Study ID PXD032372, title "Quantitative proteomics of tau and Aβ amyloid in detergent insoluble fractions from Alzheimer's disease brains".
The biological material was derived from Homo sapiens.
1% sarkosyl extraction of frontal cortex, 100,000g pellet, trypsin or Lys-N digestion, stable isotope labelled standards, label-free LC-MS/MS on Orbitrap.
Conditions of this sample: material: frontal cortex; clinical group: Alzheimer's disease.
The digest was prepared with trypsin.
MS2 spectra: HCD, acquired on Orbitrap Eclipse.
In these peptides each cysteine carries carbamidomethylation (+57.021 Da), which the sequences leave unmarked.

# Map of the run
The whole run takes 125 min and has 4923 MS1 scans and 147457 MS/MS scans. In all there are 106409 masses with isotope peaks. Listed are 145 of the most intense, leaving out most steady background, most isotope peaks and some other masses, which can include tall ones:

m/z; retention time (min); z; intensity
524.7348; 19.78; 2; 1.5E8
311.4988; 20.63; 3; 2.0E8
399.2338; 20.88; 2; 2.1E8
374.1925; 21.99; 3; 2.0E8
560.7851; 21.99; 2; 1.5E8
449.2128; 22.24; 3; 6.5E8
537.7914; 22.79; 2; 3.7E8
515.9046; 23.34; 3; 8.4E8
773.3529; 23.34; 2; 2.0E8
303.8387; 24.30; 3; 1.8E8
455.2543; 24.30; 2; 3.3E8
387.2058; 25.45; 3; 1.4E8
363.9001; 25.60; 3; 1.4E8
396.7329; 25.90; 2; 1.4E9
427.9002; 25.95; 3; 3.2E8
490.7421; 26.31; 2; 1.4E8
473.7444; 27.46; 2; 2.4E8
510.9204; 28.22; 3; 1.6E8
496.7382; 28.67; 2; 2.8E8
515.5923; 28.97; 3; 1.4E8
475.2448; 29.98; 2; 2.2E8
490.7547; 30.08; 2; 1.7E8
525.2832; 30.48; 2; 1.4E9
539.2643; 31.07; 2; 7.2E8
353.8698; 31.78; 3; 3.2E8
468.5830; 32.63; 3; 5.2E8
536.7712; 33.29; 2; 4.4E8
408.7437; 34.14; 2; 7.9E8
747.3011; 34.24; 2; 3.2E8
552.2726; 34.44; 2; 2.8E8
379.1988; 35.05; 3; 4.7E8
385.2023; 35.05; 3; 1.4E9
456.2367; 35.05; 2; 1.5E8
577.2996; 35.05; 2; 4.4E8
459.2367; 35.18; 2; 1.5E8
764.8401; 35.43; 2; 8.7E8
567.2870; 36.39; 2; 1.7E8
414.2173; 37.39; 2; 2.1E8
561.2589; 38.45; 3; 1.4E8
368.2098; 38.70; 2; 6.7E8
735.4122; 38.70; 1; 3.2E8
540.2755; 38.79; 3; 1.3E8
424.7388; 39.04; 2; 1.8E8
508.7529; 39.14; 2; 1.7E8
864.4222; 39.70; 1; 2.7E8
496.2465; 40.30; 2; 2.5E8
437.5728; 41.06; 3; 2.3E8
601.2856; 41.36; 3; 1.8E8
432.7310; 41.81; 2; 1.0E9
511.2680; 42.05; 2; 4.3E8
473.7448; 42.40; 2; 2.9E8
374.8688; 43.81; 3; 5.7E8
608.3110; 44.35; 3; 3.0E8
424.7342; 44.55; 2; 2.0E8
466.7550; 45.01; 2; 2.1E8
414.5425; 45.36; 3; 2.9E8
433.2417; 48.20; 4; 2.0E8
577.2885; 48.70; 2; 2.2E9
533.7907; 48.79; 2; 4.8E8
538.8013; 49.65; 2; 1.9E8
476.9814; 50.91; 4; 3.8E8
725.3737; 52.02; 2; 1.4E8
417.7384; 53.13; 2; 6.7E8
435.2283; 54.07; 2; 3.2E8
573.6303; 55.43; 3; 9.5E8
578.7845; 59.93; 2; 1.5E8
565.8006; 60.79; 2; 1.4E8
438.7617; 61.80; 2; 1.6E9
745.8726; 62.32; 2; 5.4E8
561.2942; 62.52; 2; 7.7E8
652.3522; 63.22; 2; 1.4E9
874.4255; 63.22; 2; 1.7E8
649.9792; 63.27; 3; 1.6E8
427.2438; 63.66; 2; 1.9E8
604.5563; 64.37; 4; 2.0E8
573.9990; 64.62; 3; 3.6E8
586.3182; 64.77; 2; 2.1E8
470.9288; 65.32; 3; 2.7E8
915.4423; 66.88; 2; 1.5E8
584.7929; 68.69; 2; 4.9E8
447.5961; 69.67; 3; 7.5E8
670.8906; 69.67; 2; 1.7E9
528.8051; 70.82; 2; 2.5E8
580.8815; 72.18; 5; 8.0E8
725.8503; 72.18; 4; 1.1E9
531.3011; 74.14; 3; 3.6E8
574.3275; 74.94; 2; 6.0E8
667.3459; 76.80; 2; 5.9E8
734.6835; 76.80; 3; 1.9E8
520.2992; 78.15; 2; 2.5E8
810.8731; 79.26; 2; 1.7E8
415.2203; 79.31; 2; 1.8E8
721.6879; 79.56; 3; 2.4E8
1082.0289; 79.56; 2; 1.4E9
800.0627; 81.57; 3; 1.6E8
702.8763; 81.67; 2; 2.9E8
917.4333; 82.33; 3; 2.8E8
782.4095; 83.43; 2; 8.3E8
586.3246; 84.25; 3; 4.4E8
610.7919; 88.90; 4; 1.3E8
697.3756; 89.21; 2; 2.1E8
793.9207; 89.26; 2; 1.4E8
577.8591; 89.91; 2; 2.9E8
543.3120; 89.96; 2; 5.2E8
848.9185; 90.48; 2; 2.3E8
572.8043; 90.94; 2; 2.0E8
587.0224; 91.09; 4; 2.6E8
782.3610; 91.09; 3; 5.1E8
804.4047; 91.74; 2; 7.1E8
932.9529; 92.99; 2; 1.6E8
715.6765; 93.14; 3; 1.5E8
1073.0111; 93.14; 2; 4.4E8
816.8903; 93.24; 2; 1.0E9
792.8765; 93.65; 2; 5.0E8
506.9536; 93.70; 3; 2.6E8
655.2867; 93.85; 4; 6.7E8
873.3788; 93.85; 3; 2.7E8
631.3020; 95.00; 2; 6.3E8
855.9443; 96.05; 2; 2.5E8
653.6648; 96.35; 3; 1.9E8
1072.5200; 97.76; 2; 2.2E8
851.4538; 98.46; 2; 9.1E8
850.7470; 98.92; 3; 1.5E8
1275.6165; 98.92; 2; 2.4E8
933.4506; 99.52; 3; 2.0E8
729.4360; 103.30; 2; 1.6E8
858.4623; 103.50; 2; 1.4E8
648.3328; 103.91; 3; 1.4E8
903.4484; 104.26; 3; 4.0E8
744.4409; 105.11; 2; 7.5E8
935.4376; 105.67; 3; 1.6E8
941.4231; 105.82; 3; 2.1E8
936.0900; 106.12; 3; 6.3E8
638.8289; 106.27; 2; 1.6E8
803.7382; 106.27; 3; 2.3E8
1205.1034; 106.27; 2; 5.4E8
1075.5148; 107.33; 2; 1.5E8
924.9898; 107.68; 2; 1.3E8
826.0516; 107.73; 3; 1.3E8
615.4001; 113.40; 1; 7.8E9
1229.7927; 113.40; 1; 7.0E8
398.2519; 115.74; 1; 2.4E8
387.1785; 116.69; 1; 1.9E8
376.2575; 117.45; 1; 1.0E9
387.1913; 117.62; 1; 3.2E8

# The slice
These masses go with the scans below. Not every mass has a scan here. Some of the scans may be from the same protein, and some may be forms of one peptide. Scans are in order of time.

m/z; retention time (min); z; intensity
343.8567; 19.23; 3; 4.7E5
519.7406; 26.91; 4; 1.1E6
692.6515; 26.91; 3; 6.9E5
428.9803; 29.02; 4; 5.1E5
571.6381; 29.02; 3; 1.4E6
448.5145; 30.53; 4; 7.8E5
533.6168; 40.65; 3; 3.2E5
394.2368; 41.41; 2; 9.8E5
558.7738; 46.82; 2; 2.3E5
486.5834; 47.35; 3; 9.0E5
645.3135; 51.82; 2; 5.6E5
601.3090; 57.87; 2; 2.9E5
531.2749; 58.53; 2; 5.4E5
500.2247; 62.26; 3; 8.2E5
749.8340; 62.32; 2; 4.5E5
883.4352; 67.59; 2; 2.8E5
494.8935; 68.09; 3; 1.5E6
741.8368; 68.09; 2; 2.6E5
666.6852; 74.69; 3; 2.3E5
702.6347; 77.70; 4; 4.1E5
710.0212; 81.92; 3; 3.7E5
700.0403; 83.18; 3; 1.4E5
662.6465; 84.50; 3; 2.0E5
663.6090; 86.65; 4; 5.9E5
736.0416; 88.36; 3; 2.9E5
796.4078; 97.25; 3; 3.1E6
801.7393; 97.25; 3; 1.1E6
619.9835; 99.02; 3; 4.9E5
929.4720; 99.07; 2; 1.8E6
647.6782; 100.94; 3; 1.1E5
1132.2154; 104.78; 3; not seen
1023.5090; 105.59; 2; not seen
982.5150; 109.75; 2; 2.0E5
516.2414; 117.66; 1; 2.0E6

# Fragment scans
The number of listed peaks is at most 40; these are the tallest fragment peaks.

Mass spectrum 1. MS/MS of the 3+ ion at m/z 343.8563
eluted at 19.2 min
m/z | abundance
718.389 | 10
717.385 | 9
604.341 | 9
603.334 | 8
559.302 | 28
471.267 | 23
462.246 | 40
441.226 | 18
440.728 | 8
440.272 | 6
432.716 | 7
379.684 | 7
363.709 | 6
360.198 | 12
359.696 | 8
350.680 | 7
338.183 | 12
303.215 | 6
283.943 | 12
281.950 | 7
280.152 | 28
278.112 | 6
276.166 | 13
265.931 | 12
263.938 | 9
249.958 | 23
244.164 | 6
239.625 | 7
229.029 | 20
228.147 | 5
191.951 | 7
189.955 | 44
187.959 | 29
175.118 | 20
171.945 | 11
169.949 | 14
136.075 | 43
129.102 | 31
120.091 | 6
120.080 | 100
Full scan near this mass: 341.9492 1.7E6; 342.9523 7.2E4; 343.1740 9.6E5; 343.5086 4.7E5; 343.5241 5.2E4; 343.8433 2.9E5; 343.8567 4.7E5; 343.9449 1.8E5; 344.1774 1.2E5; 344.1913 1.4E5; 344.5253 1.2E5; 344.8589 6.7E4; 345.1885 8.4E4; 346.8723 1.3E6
Peak labels: 175.12 y1, 276.17 y2, 462.25 y3, 559.30 y4, 280.15 y4++, 228.15 b2, 471.27 b4, 338.18 p-NH3+++
Peptide matches:
* RADKPWTR 99%
From: Phosphatase and actin regulator 1 (PHACTR1, Q9C0D0) (or a close relative)

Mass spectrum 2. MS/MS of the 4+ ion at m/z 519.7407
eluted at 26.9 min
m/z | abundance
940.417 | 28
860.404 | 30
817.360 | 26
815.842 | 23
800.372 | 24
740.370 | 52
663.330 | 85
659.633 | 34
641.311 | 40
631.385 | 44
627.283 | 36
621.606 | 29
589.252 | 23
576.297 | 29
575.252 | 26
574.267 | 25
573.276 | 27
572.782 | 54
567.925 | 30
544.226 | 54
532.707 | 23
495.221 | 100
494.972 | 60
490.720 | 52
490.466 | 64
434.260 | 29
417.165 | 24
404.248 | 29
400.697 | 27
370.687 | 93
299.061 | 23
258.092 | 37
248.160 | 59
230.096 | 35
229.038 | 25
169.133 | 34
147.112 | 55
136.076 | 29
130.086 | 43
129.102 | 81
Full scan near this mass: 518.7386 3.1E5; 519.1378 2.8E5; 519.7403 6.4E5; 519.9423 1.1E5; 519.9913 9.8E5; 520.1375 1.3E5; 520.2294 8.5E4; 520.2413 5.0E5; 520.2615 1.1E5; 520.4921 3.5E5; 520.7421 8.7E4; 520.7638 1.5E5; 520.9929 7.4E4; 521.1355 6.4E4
Peak labels: 147.11 y1, 248.16 y2, 404.25 y4, 576.30 y6, 663.33 y7, 400.70 y8++, 572.78 y12++, 641.31 y13++, 860.40 y17++, 940.42 y18++, 627.28 y18+++, 659.63 y19+++, 494.97 y19++++, 129.10 y1-H2O, 130.09 y1-NH3, 169.13 a2, 136.08 Y immonium, 495.22 y19++++ M+1
Peptide matches:
* VPCSTSYHSSGLHSGDGVTK 99%
From: Phosphatase and actin regulator 1 (PHACTR1, Q9C0D0)

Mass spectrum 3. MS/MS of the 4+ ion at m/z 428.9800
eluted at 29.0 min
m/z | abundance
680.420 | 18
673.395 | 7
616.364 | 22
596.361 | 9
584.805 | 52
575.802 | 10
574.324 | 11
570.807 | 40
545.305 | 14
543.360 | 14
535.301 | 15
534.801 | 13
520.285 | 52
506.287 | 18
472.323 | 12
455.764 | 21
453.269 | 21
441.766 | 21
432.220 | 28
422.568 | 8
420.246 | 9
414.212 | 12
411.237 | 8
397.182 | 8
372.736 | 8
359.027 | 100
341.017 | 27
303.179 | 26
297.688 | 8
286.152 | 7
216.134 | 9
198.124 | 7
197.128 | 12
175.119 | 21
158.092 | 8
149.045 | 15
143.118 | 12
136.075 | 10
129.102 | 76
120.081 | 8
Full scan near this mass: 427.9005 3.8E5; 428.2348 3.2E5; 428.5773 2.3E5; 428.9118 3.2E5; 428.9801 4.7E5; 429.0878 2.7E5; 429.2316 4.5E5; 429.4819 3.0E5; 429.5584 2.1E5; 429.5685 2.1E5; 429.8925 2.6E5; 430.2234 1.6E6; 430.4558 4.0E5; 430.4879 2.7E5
Peak labels: 175.12 y1, 303.18 y2, 432.22 y3, 545.31 y4, 420.25 b7++, 455.76 b8++, 520.29 b9++, 584.81 b10++, 158.09 y1-NH3, 286.15 y2-NH3, 414.21 y3-H2O, 411.24 b7-H2O++, 575.80 b10-H2O++
Peptide matches:
* RLSQRPTAEELEQR 99%
From: Phosphatase and actin regulator 1 (PHACTR1, Q9C0D0)

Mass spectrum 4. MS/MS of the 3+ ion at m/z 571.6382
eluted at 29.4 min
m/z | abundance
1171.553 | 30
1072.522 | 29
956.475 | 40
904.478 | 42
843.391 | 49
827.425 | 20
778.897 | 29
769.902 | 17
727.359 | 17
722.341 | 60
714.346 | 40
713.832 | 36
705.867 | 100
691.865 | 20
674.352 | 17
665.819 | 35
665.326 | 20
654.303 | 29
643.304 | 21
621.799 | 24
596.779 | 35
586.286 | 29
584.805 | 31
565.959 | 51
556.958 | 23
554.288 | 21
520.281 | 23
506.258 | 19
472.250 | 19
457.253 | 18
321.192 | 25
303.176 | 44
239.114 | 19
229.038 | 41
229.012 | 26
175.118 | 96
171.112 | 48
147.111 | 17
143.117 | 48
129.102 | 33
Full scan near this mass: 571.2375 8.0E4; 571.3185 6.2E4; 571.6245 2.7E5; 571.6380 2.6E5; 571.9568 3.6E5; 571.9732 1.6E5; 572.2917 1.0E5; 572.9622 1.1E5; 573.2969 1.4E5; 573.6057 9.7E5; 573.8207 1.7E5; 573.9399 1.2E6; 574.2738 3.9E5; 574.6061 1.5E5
Same neutral mass as scan 3, at another charge and at about the same time. Recurring here: that scan's b9++, b10++, y1 and y2.
Peak labels: 175.12 y1, 303.18 y2, 674.35 y5, 1072.52 y9, 778.90 y13++, 321.19 b5++, 520.28 b9++, 584.81 b10++, 705.87 b12++, 769.90 b13++, 565.96 p-NH3+++
Peptide matches:
* RLSQRPTAEELEQR 90%
From: Phosphatase and actin regulator 1 (PHACTR1, Q9C0D0)
Apparently also in the isolation window: VAVNSASQLEAHNSGTK, 3+, precursor 571.62. Ions: 147.11 y1, 171.11 b2, 506.26 y5, 714.35 y7, 843.39 y8, 956.48 y9

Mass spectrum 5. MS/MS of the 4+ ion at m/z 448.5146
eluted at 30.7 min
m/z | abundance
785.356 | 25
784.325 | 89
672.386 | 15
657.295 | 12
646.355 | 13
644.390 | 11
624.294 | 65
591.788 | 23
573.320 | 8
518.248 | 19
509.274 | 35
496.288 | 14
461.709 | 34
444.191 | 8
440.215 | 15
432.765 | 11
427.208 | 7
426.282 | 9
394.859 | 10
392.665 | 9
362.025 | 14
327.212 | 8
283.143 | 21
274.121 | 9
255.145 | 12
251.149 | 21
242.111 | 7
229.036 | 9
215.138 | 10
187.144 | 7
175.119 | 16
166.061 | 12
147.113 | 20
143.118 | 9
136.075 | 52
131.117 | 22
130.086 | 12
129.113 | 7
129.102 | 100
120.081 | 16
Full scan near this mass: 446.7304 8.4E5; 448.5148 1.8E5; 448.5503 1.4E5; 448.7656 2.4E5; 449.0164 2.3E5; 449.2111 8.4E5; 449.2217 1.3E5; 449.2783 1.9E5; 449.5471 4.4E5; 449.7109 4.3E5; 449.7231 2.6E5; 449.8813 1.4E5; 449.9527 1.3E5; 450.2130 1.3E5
Peak labels: 147.11 y1, 255.15 y4++, 496.29 y9++, 327.21 b3, 426.28 b4, 573.32 b5, 672.39 b6, 129.10 y1-H2O, 130.09 y1-NH3, 129.11 a1, 644.39 a6
Peptide matches:
* RGLVM[Oxidation]VKPGSIKPHQK 90%
From: Elongation factor Tu, mitochondrial (TUFM, P49411)

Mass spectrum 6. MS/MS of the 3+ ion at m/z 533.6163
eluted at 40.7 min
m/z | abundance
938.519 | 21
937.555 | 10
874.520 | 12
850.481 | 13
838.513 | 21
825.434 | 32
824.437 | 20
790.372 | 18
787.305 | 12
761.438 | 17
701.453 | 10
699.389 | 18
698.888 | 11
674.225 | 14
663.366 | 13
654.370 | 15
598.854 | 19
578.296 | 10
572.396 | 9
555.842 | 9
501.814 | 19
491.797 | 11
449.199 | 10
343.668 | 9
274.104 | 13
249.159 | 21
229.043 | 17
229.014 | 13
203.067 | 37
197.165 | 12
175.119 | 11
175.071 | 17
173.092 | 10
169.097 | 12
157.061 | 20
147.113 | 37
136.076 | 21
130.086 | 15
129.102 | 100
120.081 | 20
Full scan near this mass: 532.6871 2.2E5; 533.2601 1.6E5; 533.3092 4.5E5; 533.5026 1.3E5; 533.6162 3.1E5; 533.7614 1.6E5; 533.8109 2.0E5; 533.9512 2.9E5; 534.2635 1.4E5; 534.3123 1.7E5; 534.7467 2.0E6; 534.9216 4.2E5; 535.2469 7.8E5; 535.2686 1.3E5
Peak labels: 147.11 y1, 701.45 y6, 838.51 y7, 598.85 y11++, 663.37 y12++, 698.89 y13++, 203.07 b2, 274.10 b3, 129.10 y1-H2O, 130.09 y1-NH3, 654.37 y12-H2O++, 175.07 a2, 699.39 y13++ M+1
Peptide matches:
* SDAESTAVHLEALKK 90%
From: Nesprin-1 (SYNE1, Q8NF91)

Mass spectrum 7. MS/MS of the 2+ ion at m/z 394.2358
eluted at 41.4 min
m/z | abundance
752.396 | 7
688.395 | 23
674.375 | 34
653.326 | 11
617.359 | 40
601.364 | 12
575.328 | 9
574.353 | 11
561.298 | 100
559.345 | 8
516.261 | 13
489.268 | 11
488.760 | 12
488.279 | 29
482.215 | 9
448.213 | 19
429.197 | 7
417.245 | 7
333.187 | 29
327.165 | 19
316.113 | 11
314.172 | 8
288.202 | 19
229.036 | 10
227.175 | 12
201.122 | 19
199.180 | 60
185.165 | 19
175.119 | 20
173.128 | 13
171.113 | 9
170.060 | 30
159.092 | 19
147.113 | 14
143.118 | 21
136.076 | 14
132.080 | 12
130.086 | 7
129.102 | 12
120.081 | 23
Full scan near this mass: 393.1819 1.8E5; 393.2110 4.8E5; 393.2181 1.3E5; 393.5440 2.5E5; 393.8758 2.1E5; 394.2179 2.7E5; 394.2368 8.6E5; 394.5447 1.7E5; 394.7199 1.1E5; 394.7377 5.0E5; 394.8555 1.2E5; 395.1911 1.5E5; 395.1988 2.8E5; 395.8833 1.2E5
Peak labels: 175.12 y1, 288.20 y2, 417.25 y3, 617.36 y5, 688.40 y6, 171.11 b2, 143.12 a2
Peptide matches:
* VASLELR 85%
* LILDSAR 5%
The fragments do not clearly separate these candidates.
From: Nesprin-1 (SYNE1, Q8NF91)

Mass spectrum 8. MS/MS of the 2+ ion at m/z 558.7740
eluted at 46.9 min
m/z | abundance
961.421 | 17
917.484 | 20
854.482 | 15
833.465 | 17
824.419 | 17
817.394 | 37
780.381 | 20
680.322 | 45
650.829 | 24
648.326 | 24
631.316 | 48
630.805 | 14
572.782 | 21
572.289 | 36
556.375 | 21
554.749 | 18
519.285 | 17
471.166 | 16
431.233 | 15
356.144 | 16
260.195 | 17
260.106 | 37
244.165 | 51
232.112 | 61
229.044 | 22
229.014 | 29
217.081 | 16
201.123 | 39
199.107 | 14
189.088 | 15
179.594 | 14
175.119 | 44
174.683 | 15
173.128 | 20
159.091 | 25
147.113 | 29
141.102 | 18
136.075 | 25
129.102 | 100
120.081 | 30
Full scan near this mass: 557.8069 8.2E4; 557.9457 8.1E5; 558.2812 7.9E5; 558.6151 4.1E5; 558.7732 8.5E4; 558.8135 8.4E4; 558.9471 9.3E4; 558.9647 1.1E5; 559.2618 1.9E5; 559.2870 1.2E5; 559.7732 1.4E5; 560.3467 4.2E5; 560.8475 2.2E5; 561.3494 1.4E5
Peak labels: 175.12 y1, 431.23 y4, 631.32 y6, 817.39 y7, 159.09 W immonium
Peptide matches:
* EGLWAEGQAR 80%
* none of these 20%
From: Synemin (SYNM, O15061), if the peptide is right

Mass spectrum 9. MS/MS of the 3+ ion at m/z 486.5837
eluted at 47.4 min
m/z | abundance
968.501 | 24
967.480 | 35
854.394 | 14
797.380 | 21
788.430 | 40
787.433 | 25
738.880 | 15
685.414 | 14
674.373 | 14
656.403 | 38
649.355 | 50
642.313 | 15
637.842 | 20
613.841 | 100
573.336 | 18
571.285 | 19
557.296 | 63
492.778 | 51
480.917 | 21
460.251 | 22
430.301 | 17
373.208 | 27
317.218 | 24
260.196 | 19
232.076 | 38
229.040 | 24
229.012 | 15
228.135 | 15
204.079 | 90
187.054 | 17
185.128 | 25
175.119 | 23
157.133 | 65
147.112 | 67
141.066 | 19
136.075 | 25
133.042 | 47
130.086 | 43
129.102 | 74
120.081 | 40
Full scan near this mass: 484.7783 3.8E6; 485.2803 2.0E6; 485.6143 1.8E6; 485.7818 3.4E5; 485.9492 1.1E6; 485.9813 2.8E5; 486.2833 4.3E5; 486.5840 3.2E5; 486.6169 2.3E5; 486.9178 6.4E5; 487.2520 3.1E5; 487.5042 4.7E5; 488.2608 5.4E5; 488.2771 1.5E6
Peak labels: 147.11 y1, 260.20 y2, 317.22 y3, 430.30 y4, 656.40 y6, 492.78 y9++, 557.30 y10++, 613.84 y11++, 649.36 y12++, 232.08 b2, 129.10 y1-H2O, 130.09 y1-NH3, 133.04 a1, 204.08 a2, 480.92 p-NH3+++, 157.13 internal AL-CO, 185.13 internal AL
Peptide matches:
* CALEGRDPELGLK 99%
From: Elongation factor Tu, mitochondrial (TUFM, P49411)

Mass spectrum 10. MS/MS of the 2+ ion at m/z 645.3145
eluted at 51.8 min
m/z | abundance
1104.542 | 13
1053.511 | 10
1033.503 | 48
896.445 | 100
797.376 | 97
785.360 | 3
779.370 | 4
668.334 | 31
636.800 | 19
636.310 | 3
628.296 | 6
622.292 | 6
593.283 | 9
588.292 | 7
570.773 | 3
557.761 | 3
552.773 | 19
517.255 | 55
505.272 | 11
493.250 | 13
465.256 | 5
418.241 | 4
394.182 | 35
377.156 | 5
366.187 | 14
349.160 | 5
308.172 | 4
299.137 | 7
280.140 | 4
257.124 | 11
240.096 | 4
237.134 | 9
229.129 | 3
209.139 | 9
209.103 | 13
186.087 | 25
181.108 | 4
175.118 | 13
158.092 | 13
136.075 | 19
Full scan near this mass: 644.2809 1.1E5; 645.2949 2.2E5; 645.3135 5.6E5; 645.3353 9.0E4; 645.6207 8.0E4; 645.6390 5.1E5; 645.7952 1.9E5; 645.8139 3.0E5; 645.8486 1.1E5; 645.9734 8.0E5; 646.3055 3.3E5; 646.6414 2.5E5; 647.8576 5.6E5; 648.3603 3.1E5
Peak labels: 175.12 y1, 418.24 y4, 505.27 y5, 668.33 y6, 797.38 y7, 896.45 y8, 1033.50 y9, 517.26 y9++, 1104.54 y10, 552.77 y10++, 588.29 y11++, 186.09 b2, 257.12 b3, 394.18 b4, 493.25 b5, 622.29 b6, 785.36 b7, 779.37 y7-H2O, 240.10 b3-NH3, 377.16 b4-NH3, 158.09 a2, 229.13 a3, 366.19 a4, 465.26 a5, 636.31 p-H2O++, 636.80 p-NH3++, 181.11 internal AH-CO, 209.10 internal AH, 209.14 internal HV-CO, 237.13 internal HV, 280.14 internal AAH, 308.17 internal AHV, 136.08 Y immonium
Peptide matches:
* NAAHVEYSTAAR 99%
From: Elongation factor Tu, mitochondrial (TUFM, P49411)

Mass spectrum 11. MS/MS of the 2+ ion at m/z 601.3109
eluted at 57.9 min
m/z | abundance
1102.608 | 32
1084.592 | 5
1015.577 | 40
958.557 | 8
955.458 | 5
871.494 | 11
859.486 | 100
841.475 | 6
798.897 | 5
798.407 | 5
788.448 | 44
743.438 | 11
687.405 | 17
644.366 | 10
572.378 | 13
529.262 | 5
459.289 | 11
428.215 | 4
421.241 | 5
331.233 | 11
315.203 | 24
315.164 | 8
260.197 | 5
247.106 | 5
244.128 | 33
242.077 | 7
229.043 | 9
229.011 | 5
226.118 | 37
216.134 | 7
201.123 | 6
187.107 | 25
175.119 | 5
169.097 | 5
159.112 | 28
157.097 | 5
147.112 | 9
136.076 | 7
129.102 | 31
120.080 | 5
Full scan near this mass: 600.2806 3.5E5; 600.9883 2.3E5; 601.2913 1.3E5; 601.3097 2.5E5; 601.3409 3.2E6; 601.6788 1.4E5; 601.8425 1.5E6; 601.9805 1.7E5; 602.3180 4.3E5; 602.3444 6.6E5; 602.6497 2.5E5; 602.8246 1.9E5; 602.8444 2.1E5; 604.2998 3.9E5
Peak labels: 175.12 y1, 644.37 y5, 743.44 y6, 871.49 y7, 242.08 b3-H2O
Peptide matches:
* DSGAQVDLLQR 90%
From: Nesprin-1 (SYNE1, Q8NF91)
Apparently also in the isolation window: VSGVATDIQALK, 2+, precursor 601.34. Ions: 147.11 y1, 187.11 b2, 244.13 b3, 260.20 y2, 331.23 y3, 459.29 y4, 572.38 y5, 687.41 y6, 788.45 y7, 859.49 y8, 958.56 y9, 1015.58 y10, 1102.61 y11

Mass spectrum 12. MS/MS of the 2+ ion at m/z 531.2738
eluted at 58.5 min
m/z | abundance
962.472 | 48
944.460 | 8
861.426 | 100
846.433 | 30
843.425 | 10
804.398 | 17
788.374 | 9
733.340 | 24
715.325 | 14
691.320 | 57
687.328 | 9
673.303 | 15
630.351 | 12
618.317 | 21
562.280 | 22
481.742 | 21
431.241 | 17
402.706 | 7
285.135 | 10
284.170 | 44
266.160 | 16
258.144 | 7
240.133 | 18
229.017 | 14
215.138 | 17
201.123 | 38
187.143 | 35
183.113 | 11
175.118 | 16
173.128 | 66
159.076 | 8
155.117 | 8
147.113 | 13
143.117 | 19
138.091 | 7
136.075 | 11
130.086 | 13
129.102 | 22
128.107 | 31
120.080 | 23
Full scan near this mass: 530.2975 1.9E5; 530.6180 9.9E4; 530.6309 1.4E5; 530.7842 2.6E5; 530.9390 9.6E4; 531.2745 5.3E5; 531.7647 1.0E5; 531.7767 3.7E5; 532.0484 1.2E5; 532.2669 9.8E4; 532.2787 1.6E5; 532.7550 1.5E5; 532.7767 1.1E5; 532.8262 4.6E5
Peak labels: 147.11 y1, 284.17 y2, 431.24 y3, 562.28 y4, 691.32 y5, 804.40 y6, 402.71 y6++, 861.43 y7, 962.47 y8, 481.74 y8++, 201.12 b2, 258.14 b3, 129.10 y1-H2O, 130.09 y1-NH3, 266.16 y2-H2O, 673.30 y5-H2O, 843.43 y7-H2O, 944.46 y8-H2O, 183.11 b2-H2O, 240.13 b3-H2O, 173.13 a2, 159.08 internal TG, 285.14 internal FH, 120.08 F immonium
Peptide matches:
* VTGIEMFHK 99%
From: Elongation factor Tu, mitochondrial (TUFM, P49411)

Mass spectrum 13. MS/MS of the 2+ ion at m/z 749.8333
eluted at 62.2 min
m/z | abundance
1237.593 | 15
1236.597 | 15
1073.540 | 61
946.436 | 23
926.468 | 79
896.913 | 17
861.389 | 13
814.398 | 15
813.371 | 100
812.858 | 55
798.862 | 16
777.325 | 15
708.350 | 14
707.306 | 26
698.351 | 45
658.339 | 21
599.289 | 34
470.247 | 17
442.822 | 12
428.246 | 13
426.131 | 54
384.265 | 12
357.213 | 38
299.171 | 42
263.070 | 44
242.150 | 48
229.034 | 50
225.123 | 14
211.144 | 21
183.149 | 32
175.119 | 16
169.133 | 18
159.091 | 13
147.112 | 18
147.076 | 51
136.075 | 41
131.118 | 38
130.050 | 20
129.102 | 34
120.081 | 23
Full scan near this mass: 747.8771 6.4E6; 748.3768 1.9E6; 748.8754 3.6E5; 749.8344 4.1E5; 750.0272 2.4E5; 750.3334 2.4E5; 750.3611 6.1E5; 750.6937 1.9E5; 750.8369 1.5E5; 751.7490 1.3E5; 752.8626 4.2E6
Peak labels: 175.12 y1, 470.25 y4, 599.29 y5, 698.35 y6, 926.47 y8, 1073.54 y9, 1236.60 y10, 263.07 b2, 426.13 b3, 120.08 F immonium, 136.08 Y immonium, 1237.59 y10 M+1
Peptide matches:
* M[Oxidation]DYFLDVESAHR 99%
From: Phosphatase and actin regulator 1 (PHACTR1, Q9C0D0)

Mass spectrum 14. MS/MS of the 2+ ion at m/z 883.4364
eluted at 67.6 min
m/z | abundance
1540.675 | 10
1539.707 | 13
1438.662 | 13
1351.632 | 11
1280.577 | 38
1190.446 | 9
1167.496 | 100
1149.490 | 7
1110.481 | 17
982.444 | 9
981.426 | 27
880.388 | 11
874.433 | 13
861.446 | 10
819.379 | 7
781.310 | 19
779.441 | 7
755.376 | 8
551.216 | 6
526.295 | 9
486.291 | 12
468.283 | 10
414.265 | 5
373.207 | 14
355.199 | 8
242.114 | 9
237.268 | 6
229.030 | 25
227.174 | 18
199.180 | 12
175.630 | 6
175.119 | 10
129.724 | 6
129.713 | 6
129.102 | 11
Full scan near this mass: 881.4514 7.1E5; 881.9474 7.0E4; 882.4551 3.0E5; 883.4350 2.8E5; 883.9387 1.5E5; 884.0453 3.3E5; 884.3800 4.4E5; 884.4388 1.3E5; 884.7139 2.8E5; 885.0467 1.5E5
Peak labels: 175.12 y1, 551.22 y4, 781.31 y6, 880.39 y7, 981.43 y8, 1110.48 y9, 1167.50 y10, 1280.58 y11, 1351.63 y12, 1438.66 y13, 1539.71 y14, 227.17 b2, 486.29 b5, 1149.49 y10-H2O, 468.28 b5-H2O, 199.18 a2, 874.43 p-H2O++, 373.21 internal LTSA
Peptide matches:
* LLTSAIGETVTECESR 99%
From: Nesprin-1 (SYNE1, Q8NF91)

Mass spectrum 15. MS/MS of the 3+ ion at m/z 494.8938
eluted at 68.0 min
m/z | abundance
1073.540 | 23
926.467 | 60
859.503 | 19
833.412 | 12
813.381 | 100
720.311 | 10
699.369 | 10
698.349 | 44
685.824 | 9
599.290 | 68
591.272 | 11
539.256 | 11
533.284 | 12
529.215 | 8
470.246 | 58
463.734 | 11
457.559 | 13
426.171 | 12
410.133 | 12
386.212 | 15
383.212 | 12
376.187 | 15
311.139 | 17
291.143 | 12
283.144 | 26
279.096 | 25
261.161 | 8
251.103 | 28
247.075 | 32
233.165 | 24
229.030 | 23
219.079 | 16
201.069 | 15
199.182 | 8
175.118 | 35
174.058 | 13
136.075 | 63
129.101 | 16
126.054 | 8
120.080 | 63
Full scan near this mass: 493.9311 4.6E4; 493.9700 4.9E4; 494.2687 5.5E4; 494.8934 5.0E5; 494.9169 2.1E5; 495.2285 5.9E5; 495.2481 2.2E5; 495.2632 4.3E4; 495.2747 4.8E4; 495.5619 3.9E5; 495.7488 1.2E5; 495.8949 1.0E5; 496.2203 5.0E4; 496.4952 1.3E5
Against scan 13, this peptide measures about 15.99 Da lighter. Recurring here: that scan's y1, y4, y5, y6, y8 and y9. Shifted by that mass: that scan's b2 to 247.08, b3 to 410.13.
Peak labels: 175.12 y1, 383.21 y3, 470.25 y4, 599.29 y5, 698.35 y6, 813.38 y7, 926.47 y8, 463.73 y8++, 1073.54 y9, 247.08 b2, 410.13 b3, 291.14 y5-H2O++, 219.08 a2, 233.17 internal FL-CO, 251.10 internal DY-CO, 261.16 internal FL, 279.10 internal DY, 283.14 internal YF-CO, 311.14 internal YF, 376.19 internal FLD, 120.08 F immonium, 136.08 Y immonium
Peptide matches:
* MDYFLDVESAHR 99%
From: Phosphatase and actin regulator 1 (PHACTR1, Q9C0D0)

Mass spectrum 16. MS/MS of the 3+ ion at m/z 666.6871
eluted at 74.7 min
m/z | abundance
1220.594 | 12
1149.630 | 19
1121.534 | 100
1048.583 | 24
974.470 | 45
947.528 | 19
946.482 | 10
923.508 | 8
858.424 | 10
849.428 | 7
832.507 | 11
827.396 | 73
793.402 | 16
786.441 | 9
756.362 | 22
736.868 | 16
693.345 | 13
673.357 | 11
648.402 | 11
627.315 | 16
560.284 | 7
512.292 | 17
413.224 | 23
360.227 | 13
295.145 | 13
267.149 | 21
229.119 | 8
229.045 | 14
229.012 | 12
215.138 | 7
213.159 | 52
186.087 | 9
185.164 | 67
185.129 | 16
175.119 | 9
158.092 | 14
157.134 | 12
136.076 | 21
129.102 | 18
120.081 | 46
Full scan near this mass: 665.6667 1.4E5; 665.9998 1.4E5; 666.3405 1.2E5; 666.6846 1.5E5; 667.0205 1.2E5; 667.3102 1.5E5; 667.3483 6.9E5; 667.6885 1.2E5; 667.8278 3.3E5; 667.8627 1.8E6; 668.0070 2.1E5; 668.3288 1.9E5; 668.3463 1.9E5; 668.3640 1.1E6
Peak labels: 175.12 y1, 560.28 y4, 673.36 y5, 786.44 y6, 923.51 y7, 693.35 y11++, 736.87 y12++, 793.40 y13++, 185.13 b2, 158.09 y1-NH3, 413.22 y3-H2O, 849.43 y14-NH3++, 157.13 a2, 136.08 Y immonium
Peptide matches:
* LAVEISGNYQHLLEQQR 99%
From: Nesprin-1 (SYNE1, Q8NF91)

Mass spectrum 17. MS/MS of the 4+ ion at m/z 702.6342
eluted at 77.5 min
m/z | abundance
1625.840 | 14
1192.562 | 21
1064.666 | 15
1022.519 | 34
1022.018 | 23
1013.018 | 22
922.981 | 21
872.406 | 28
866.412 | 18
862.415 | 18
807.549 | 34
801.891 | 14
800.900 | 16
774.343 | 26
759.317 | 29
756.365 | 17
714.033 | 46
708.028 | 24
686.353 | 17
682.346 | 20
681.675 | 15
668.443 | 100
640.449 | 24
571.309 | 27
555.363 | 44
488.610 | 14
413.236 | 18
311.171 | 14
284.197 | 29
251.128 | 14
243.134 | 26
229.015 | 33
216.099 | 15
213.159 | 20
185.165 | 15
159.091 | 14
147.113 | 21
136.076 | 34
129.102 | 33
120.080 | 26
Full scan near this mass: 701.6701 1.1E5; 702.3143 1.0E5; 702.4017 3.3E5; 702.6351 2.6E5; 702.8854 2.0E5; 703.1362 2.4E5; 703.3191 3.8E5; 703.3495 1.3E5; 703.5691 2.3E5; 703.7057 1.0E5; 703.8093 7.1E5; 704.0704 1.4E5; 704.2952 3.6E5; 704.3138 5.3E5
Peak labels: 686.35 y11++, 800.90 y14++, 866.41 y15++, 922.98 y16++, 1022.02 y18++, 681.68 y18+++, 714.03 y19+++, 555.36 b5, 668.44 b6, 1013.02 y18-H2O++, 640.45 a6, 1022.52 y18++ M+1
Peptide matches:
* RATLLLPPTLMAASSEDDIDRRPIR 90%
From: Phosphatase and actin regulator 1 (PHACTR1, Q9C0D0)

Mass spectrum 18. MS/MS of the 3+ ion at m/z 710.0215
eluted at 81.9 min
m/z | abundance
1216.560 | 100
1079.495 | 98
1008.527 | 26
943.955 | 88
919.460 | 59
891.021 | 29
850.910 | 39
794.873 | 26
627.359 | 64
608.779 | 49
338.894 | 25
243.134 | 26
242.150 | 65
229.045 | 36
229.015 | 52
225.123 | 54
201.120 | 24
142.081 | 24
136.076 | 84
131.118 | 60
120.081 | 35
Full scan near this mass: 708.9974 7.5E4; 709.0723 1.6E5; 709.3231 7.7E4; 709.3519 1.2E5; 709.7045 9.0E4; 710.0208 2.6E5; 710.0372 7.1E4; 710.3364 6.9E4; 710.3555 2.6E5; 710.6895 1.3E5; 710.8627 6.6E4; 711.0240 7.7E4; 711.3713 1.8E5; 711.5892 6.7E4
Peak labels: 627.36 y5, 919.46 y7, 1079.50 y8, 1216.56 y9, 608.78 y9++, 850.91 y13++, 943.96 y15++, 242.15 b2, 225.12 b2-NH3, 243.13 internal LE, 136.08 Y immonium
Peptide matches:
* LQSVLEEIHCYEPQLNR 90%
From: Nesprin-1 (SYNE1, Q8NF91)

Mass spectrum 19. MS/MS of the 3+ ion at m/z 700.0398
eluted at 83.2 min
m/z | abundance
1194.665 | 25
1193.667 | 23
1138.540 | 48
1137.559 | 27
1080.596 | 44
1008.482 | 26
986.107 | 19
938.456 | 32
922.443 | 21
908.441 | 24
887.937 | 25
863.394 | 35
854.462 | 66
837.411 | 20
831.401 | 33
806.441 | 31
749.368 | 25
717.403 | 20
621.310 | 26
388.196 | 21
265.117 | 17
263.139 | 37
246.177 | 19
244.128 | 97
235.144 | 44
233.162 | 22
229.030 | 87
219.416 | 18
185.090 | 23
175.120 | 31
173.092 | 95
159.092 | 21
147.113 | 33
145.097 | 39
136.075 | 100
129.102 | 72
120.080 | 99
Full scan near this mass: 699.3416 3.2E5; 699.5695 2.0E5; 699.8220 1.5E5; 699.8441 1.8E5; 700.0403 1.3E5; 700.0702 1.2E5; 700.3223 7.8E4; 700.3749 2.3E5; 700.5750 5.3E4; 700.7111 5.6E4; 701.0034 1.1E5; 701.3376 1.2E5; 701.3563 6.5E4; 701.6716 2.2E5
Peak labels: 147.11 y1, 1080.60 y9, 1193.67 y10, 854.46 y16++, 173.09 b2, 244.13 b3, 129.10 y1-H2O, 145.10 a2, 185.09 internal PS, 265.12 internal YT, 120.08 F immonium, 136.08 Y immonium, 1194.67 y10 M+1
Peptide matches:
* TAAFPSSSGVIYTVAKEELK 90%
From: Nesprin-1 (SYNE1, Q8NF91)

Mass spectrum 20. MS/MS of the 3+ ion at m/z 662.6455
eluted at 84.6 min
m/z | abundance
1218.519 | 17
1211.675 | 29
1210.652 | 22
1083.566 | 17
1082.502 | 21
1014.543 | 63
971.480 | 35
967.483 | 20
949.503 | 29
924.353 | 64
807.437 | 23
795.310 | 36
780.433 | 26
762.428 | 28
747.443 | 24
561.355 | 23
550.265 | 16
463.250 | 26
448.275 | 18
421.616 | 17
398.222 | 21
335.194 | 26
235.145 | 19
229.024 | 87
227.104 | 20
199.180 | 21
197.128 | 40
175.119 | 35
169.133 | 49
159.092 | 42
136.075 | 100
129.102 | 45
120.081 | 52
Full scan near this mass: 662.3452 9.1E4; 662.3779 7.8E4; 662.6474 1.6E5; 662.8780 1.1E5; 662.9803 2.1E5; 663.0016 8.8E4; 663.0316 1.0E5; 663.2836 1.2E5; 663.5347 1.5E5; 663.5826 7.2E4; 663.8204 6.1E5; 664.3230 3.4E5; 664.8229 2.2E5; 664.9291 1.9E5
Peak labels: 335.19 y3, 448.28 y4, 561.36 y5, 747.44 y6, 949.50 y8, 795.31 b6, 924.35 b7, 129.10 y1-H2O, 159.09 y3-H2O++, 136.08 Y immonium
Peptide matches:
* YRCEADELDSWLLSTK 90%
From: Nesprin-1 (SYNE1, Q8NF91)

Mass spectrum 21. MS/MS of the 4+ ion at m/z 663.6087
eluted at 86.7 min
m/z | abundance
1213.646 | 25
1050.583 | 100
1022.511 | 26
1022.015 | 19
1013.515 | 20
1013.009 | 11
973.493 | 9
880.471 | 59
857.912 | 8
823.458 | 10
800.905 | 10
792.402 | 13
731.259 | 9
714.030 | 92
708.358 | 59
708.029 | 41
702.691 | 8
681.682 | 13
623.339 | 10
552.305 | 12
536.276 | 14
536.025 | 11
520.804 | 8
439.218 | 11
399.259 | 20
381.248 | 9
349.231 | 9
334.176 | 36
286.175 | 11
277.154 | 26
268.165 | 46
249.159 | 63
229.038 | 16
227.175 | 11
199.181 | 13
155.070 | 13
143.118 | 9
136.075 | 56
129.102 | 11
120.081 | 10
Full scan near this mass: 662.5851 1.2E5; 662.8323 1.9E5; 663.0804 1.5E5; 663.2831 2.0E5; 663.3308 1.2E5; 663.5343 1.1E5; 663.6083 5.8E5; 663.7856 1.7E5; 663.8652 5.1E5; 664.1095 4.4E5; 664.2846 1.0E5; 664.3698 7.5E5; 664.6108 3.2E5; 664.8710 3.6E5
Compared with scan 17, this peptide measures about 156.10 Da lighter. Recurring here: that scan's y14++, y18++, y18+++ and y19+++. Shifted by that mass: scan 17's b5 to 399.26 (b4 here).
Peak labels: 349.23 y5++, 520.80 y8++, 800.91 y14++, 973.49 y17++, 1022.02 y18++, 681.68 y18+++, 714.03 y19+++, 286.18 b3, 399.26 b4, 792.40 y14-NH3++, 857.91 y15-NH3++, 1013.01 y18-H2O++, 1013.52 y18-NH3++, 268.17 b3-H2O, 381.25 b4-H2O, 1022.51 y18++ M+1
Peptide matches:
* ATLLLPPTLMAASSEDDIDRRPIR 90%
From: Phosphatase and actin regulator 1 (PHACTR1, Q9C0D0)

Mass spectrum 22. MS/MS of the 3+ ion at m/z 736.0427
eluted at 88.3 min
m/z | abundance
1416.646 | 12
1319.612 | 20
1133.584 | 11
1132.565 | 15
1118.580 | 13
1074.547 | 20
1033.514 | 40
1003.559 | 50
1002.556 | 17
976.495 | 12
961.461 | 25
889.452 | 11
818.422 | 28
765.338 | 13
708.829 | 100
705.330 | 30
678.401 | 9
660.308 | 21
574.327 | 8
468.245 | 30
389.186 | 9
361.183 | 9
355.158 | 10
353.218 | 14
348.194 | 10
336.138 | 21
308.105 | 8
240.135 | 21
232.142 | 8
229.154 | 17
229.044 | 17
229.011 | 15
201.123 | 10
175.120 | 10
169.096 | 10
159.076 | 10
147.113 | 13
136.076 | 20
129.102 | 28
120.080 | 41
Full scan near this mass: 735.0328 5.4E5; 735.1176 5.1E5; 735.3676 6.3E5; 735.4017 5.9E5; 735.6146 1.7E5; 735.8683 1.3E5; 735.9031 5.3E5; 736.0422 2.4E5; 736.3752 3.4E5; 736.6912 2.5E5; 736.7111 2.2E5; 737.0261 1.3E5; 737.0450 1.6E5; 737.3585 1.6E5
Peak labels: 175.12 y1, 232.14 y2, 361.18 y3, 705.33 y6, 818.42 y7, 889.45 y8, 976.50 y9, 1033.51 y10, 1132.57 y11, 765.34 b7, 961.46 b9, 1074.55 b10, 389.19 b4-NH3, 136.08 Y immonium
Peptide matches:
* GYKGEETPVIVGSALCALEGR 99%
From: Elongation factor Tu, mitochondrial (TUFM, P49411)

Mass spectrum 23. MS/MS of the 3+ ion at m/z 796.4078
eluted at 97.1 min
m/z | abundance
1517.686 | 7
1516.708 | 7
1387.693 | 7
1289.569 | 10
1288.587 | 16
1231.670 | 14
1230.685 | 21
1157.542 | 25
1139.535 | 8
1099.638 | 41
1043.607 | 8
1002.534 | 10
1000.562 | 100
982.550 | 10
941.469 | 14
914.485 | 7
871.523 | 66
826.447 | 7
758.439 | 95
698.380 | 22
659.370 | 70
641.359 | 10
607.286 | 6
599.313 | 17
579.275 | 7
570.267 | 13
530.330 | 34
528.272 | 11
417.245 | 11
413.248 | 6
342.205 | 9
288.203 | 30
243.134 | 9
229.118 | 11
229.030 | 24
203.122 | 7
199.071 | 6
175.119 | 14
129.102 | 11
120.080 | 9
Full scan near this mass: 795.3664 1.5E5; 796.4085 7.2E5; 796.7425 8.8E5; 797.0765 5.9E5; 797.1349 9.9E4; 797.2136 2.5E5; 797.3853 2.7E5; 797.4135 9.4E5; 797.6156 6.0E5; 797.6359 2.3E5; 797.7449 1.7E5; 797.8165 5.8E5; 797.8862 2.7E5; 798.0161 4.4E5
Peak labels: 175.12 y1, 288.20 y2, 417.25 y3, 530.33 y4, 659.37 y5, 758.44 y6, 871.52 y7, 1000.56 y8, 1099.64 y9, 1230.69 y10, 413.25 b4, 528.27 b5, 599.31 b6, 698.38 b7, 826.45 b8, 941.47 b9, 1157.54 b11, 579.28 b11++, 1288.59 b12, 1516.71 b14, 641.36 y5-H2O, 982.55 y8-H2O, 1139.54 b11-H2O, 570.27 b11-H2O++, 229.12 internal VE, 243.13 internal EL
Peptide matches:
* VNKADAVQDSEMVELVELEIR 99%
From: Elongation factor Tu, mitochondrial (TUFM, P49411)

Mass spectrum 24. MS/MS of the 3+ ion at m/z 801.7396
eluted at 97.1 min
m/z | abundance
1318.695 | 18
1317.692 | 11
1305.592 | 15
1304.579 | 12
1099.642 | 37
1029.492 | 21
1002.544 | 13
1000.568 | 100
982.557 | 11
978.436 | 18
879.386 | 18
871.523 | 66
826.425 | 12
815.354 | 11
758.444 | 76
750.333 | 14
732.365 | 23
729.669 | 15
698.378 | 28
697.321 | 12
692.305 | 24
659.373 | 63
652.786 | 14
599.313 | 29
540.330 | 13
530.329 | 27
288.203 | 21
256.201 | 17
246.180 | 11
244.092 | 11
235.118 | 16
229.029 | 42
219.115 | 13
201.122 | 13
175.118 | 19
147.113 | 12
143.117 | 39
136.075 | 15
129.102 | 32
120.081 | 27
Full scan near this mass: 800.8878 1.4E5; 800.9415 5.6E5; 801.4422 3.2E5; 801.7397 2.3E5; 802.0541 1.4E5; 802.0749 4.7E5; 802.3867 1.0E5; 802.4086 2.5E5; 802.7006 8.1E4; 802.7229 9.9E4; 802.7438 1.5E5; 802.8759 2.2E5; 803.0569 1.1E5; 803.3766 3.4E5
Relative to scan 23, the neutral mass is about 16.00 Da heavier. Shared peaks include that scan's y1, y2, y4, y5, y6, y7, y8 and y9. Moved by the same mass: scan 23's b12 to 1304.58.
Peak labels: 175.12 y1, 288.20 y2, 530.33 y4, 659.37 y5, 758.44 y6, 871.52 y7, 1000.57 y8, 1099.64 y9, 599.31 b6, 698.38 b7, 1304.58 b12, 652.79 b12++, 982.56 y8-H2O, 244.09 internal QD, 1305.59 b12 M+1
Peptide matches:
* VNKADAVQDSEM[Oxidation]VELVELEIR 99%
From: Elongation factor Tu, mitochondrial (TUFM, P49411)

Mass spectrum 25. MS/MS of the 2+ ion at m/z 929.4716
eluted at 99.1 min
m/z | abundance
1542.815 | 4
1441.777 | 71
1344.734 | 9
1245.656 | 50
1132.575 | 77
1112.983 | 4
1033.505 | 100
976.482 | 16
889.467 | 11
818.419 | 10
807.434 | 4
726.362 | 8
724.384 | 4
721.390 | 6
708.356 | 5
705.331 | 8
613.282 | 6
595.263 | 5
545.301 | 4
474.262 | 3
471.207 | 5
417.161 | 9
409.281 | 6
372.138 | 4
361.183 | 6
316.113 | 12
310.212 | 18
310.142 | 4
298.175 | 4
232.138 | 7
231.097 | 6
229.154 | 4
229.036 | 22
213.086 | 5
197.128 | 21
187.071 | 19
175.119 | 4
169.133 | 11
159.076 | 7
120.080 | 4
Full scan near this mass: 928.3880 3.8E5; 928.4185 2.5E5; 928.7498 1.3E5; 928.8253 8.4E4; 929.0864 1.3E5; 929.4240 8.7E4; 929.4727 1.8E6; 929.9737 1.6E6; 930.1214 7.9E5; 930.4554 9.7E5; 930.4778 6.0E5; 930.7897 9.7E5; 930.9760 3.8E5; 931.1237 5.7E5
Compared with scan 22, the neutral mass is about 348.18 Da lighter. Shared peaks include that scan's y1, y2, y3, y6, y7, y9, y10 and y11. Shifted by that mass: that scan's b7 to 417.16 (b4 here), b9 to 613.28 (b6 here), b10 to 726.36 (b7 here).
Peak labels: 175.12 y1, 232.14 y2, 361.18 y3, 474.26 y4, 545.30 y5, 705.33 y6, 818.42 y7, 976.48 y9, 1033.51 y10, 1132.58 y11, 1245.66 y12, 1344.73 y13, 1441.78 y14, 721.39 y14++, 1542.82 y15, 187.07 b2, 316.11 b3, 417.16 b4, 613.28 b6, 726.36 b7, 595.26 b6-H2O, 708.36 b7-H2O, 159.08 a2, 169.13 internal PV-CO, 197.13 internal PV, 213.09 internal ET-H2O, 231.10 internal ET, 298.18 internal TPV, 310.21 internal PVI, 409.28 internal PVIV
Peptide matches:
* GEETPVIVGSALCALEGR 99%
From: Elongation factor Tu, mitochondrial (TUFM, P49411)

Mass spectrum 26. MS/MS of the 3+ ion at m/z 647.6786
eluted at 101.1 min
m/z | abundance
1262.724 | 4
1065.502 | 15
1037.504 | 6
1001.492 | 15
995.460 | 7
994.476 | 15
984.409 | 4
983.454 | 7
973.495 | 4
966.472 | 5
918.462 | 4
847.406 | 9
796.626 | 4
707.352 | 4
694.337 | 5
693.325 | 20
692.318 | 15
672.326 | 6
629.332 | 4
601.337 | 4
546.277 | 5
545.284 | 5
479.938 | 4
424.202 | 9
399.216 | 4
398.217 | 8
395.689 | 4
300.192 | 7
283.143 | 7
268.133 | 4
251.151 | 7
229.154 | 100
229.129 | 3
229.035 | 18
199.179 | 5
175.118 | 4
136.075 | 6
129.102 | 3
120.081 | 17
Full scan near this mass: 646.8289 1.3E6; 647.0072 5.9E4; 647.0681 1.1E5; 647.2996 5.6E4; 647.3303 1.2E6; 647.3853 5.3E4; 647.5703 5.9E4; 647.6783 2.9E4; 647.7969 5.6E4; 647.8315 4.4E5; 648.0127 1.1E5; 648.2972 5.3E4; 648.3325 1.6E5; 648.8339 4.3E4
Peak labels: none made
Peptide matches: unidentified

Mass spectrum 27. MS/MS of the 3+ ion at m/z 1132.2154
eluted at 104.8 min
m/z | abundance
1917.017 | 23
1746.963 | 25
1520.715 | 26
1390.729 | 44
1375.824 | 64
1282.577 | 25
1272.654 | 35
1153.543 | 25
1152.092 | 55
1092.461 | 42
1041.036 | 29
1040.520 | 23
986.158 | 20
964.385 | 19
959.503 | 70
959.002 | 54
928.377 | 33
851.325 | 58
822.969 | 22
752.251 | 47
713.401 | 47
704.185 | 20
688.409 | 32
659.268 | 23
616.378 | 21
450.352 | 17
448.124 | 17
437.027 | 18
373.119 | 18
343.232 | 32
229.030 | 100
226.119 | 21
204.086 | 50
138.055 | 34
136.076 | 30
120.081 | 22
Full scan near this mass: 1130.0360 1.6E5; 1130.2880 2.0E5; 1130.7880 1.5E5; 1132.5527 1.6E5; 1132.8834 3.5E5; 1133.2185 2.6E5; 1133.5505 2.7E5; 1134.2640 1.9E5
Peak labels: 343.23 y3, 713.40 y6, 1375.82 y13, 688.41 y13++, 822.97 y16++, 1152.09 y22++, 1272.65 y24++, 373.12 b3, 752.25 b6, 851.33 b7, 1092.46 b9, 226.12 internal PGA, 659.27 internal PSDIMD, 136.08 Y immonium
Peptide matches:
* DPCSYEVLQPSDIMDGPDPGAPVKLPCLPVK 90%
From: Phosphatase and actin regulator 1 (PHACTR1, Q9C0D0)

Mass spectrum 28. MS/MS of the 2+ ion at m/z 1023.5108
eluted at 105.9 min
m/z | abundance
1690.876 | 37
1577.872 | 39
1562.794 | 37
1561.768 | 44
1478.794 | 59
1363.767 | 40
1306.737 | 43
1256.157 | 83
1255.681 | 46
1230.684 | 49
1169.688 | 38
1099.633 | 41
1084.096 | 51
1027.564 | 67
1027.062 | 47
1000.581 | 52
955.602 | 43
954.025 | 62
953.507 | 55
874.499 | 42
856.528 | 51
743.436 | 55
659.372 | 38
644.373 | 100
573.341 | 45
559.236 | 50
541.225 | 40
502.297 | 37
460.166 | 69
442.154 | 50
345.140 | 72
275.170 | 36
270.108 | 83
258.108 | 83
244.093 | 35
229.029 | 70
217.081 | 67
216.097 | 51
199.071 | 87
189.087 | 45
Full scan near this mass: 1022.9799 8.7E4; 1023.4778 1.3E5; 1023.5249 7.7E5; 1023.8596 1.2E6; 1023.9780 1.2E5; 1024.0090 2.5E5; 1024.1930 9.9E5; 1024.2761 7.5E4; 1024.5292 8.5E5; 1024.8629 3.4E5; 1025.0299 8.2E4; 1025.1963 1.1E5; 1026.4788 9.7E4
Against scan 23, the neutral mass is about 341.19 Da lighter. The peaks in common include that scan's y5, y8, y9 and y10.
Peak labels: 659.37 y5, 1000.58 y8, 1099.63 y9, 1230.68 y10, 1561.77 y13, 258.11 b3
Peptide matches:
* ADAVQDSEMVELVELEIR 90%
From: Elongation factor Tu, mitochondrial (TUFM, P49411)

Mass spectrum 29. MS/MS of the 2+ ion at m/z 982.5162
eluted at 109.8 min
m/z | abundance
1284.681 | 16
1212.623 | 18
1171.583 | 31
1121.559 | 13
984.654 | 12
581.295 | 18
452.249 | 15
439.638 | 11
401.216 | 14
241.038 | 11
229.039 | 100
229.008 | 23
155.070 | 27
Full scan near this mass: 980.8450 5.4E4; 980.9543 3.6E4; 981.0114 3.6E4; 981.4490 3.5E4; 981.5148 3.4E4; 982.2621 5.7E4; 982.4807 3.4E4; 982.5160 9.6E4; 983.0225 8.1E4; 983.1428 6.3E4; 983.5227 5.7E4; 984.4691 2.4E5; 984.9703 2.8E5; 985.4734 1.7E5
Peak labels: 401.22 y3, 1171.58 y10, 1284.68 y11, 452.25 b4, 581.30 b5
Peptide matches:
* [Gln->pyro-Glu]-QQLVEVIGQLEETLPER 90%
From: Synemin (SYNM, O15061)

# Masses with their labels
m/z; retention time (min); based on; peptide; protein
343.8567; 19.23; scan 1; RADKPWTR; PHACTR1 (or a close relative)
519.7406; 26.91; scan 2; VPCSTSYHSSGLHSGDGVTK; PHACTR1
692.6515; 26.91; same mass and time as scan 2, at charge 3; VPCSTSYHSSGLHSGDGVTK; PHACTR1
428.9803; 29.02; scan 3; RLSQRPTAEELEQR; PHACTR1
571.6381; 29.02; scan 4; RLSQRPTAEELEQR; PHACTR1
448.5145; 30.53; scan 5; RGLVM[Oxidation]VKPGSIKPHQK; TUFM
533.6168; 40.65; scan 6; SDAESTAVHLEALKK; SYNE1
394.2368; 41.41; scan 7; VASLELR; SYNE1
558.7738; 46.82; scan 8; EGLWAEGQAR (uncertain); SYNM, if the peptide is right
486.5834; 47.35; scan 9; CALEGRDPELGLK; TUFM
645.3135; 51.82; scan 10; NAAHVEYSTAAR; TUFM
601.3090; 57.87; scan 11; DSGAQVDLLQR; SYNE1
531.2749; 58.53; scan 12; VTGIEMFHK; TUFM
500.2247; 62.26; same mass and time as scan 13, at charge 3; M[Oxidation]DYFLDVESAHR; PHACTR1
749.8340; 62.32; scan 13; M[Oxidation]DYFLDVESAHR; PHACTR1
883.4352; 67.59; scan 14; LLTSAIGETVTECESR; SYNE1
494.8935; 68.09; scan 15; MDYFLDVESAHR; PHACTR1
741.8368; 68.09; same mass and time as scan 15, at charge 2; MDYFLDVESAHR; PHACTR1
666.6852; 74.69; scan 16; LAVEISGNYQHLLEQQR; SYNE1
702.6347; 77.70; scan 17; RATLLLPPTLMAASSEDDIDRRPIR; PHACTR1
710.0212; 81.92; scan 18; LQSVLEEIHCYEPQLNR; SYNE1
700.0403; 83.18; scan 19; TAAFPSSSGVIYTVAKEELK; SYNE1
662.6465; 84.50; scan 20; YRCEADELDSWLLSTK; SYNE1
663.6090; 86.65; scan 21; ATLLLPPTLMAASSEDDIDRRPIR; PHACTR1
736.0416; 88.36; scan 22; GYKGEETPVIVGSALCALEGR; TUFM
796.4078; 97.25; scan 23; VNKADAVQDSEMVELVELEIR; TUFM
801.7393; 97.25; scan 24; VNKADAVQDSEM[Oxidation]VELVELEIR; TUFM
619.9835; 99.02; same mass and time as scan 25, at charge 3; GEETPVIVGSALCALEGR; TUFM
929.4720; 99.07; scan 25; GEETPVIVGSALCALEGR; TUFM
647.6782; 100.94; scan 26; unknown; -
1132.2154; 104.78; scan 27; DPCSYEVLQPSDIMDGPDPGAPVKLPCLPVK; PHACTR1
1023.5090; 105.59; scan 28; ADAVQDSEMVELVELEIR; TUFM
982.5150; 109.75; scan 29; [Gln->pyro-Glu]-QQLVEVIGQLEETLPER; SYNM
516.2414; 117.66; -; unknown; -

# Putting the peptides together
- Scans 1, 2, 3, 4, 13, 15, 17, 21 and 27: 7 peptides of Phosphatase and actin regulator 1 (PHACTR1, Q9C0D0). These scans cover residues 6-17, 37-61, 205-235, 334-353, 465-478 and 537-544 of its 580 residues. 1 of the peptides could also come from a close relative.
- Scans 5, 9, 10, 12, 22, 23, 24, 25 and 28: 8 peptides of Elongation factor Tu, mitochondrial (TUFM, P49411). These scans cover residues 112-123, 183-203, 210-237, 306-314 and 339-354 of its 455 residues.
- Scans 6, 7, 11, 14, 16, 18, 19 and 20: 8 peptides of Nesprin-1 (SYNE1, Q8NF91). These scans cover residues 3216-3232, 4266-4280, 4867-4882, 5075-5081, 5088-5098, 6088-6103, 7479-7495 and 8021-8040 of its 8797 residues.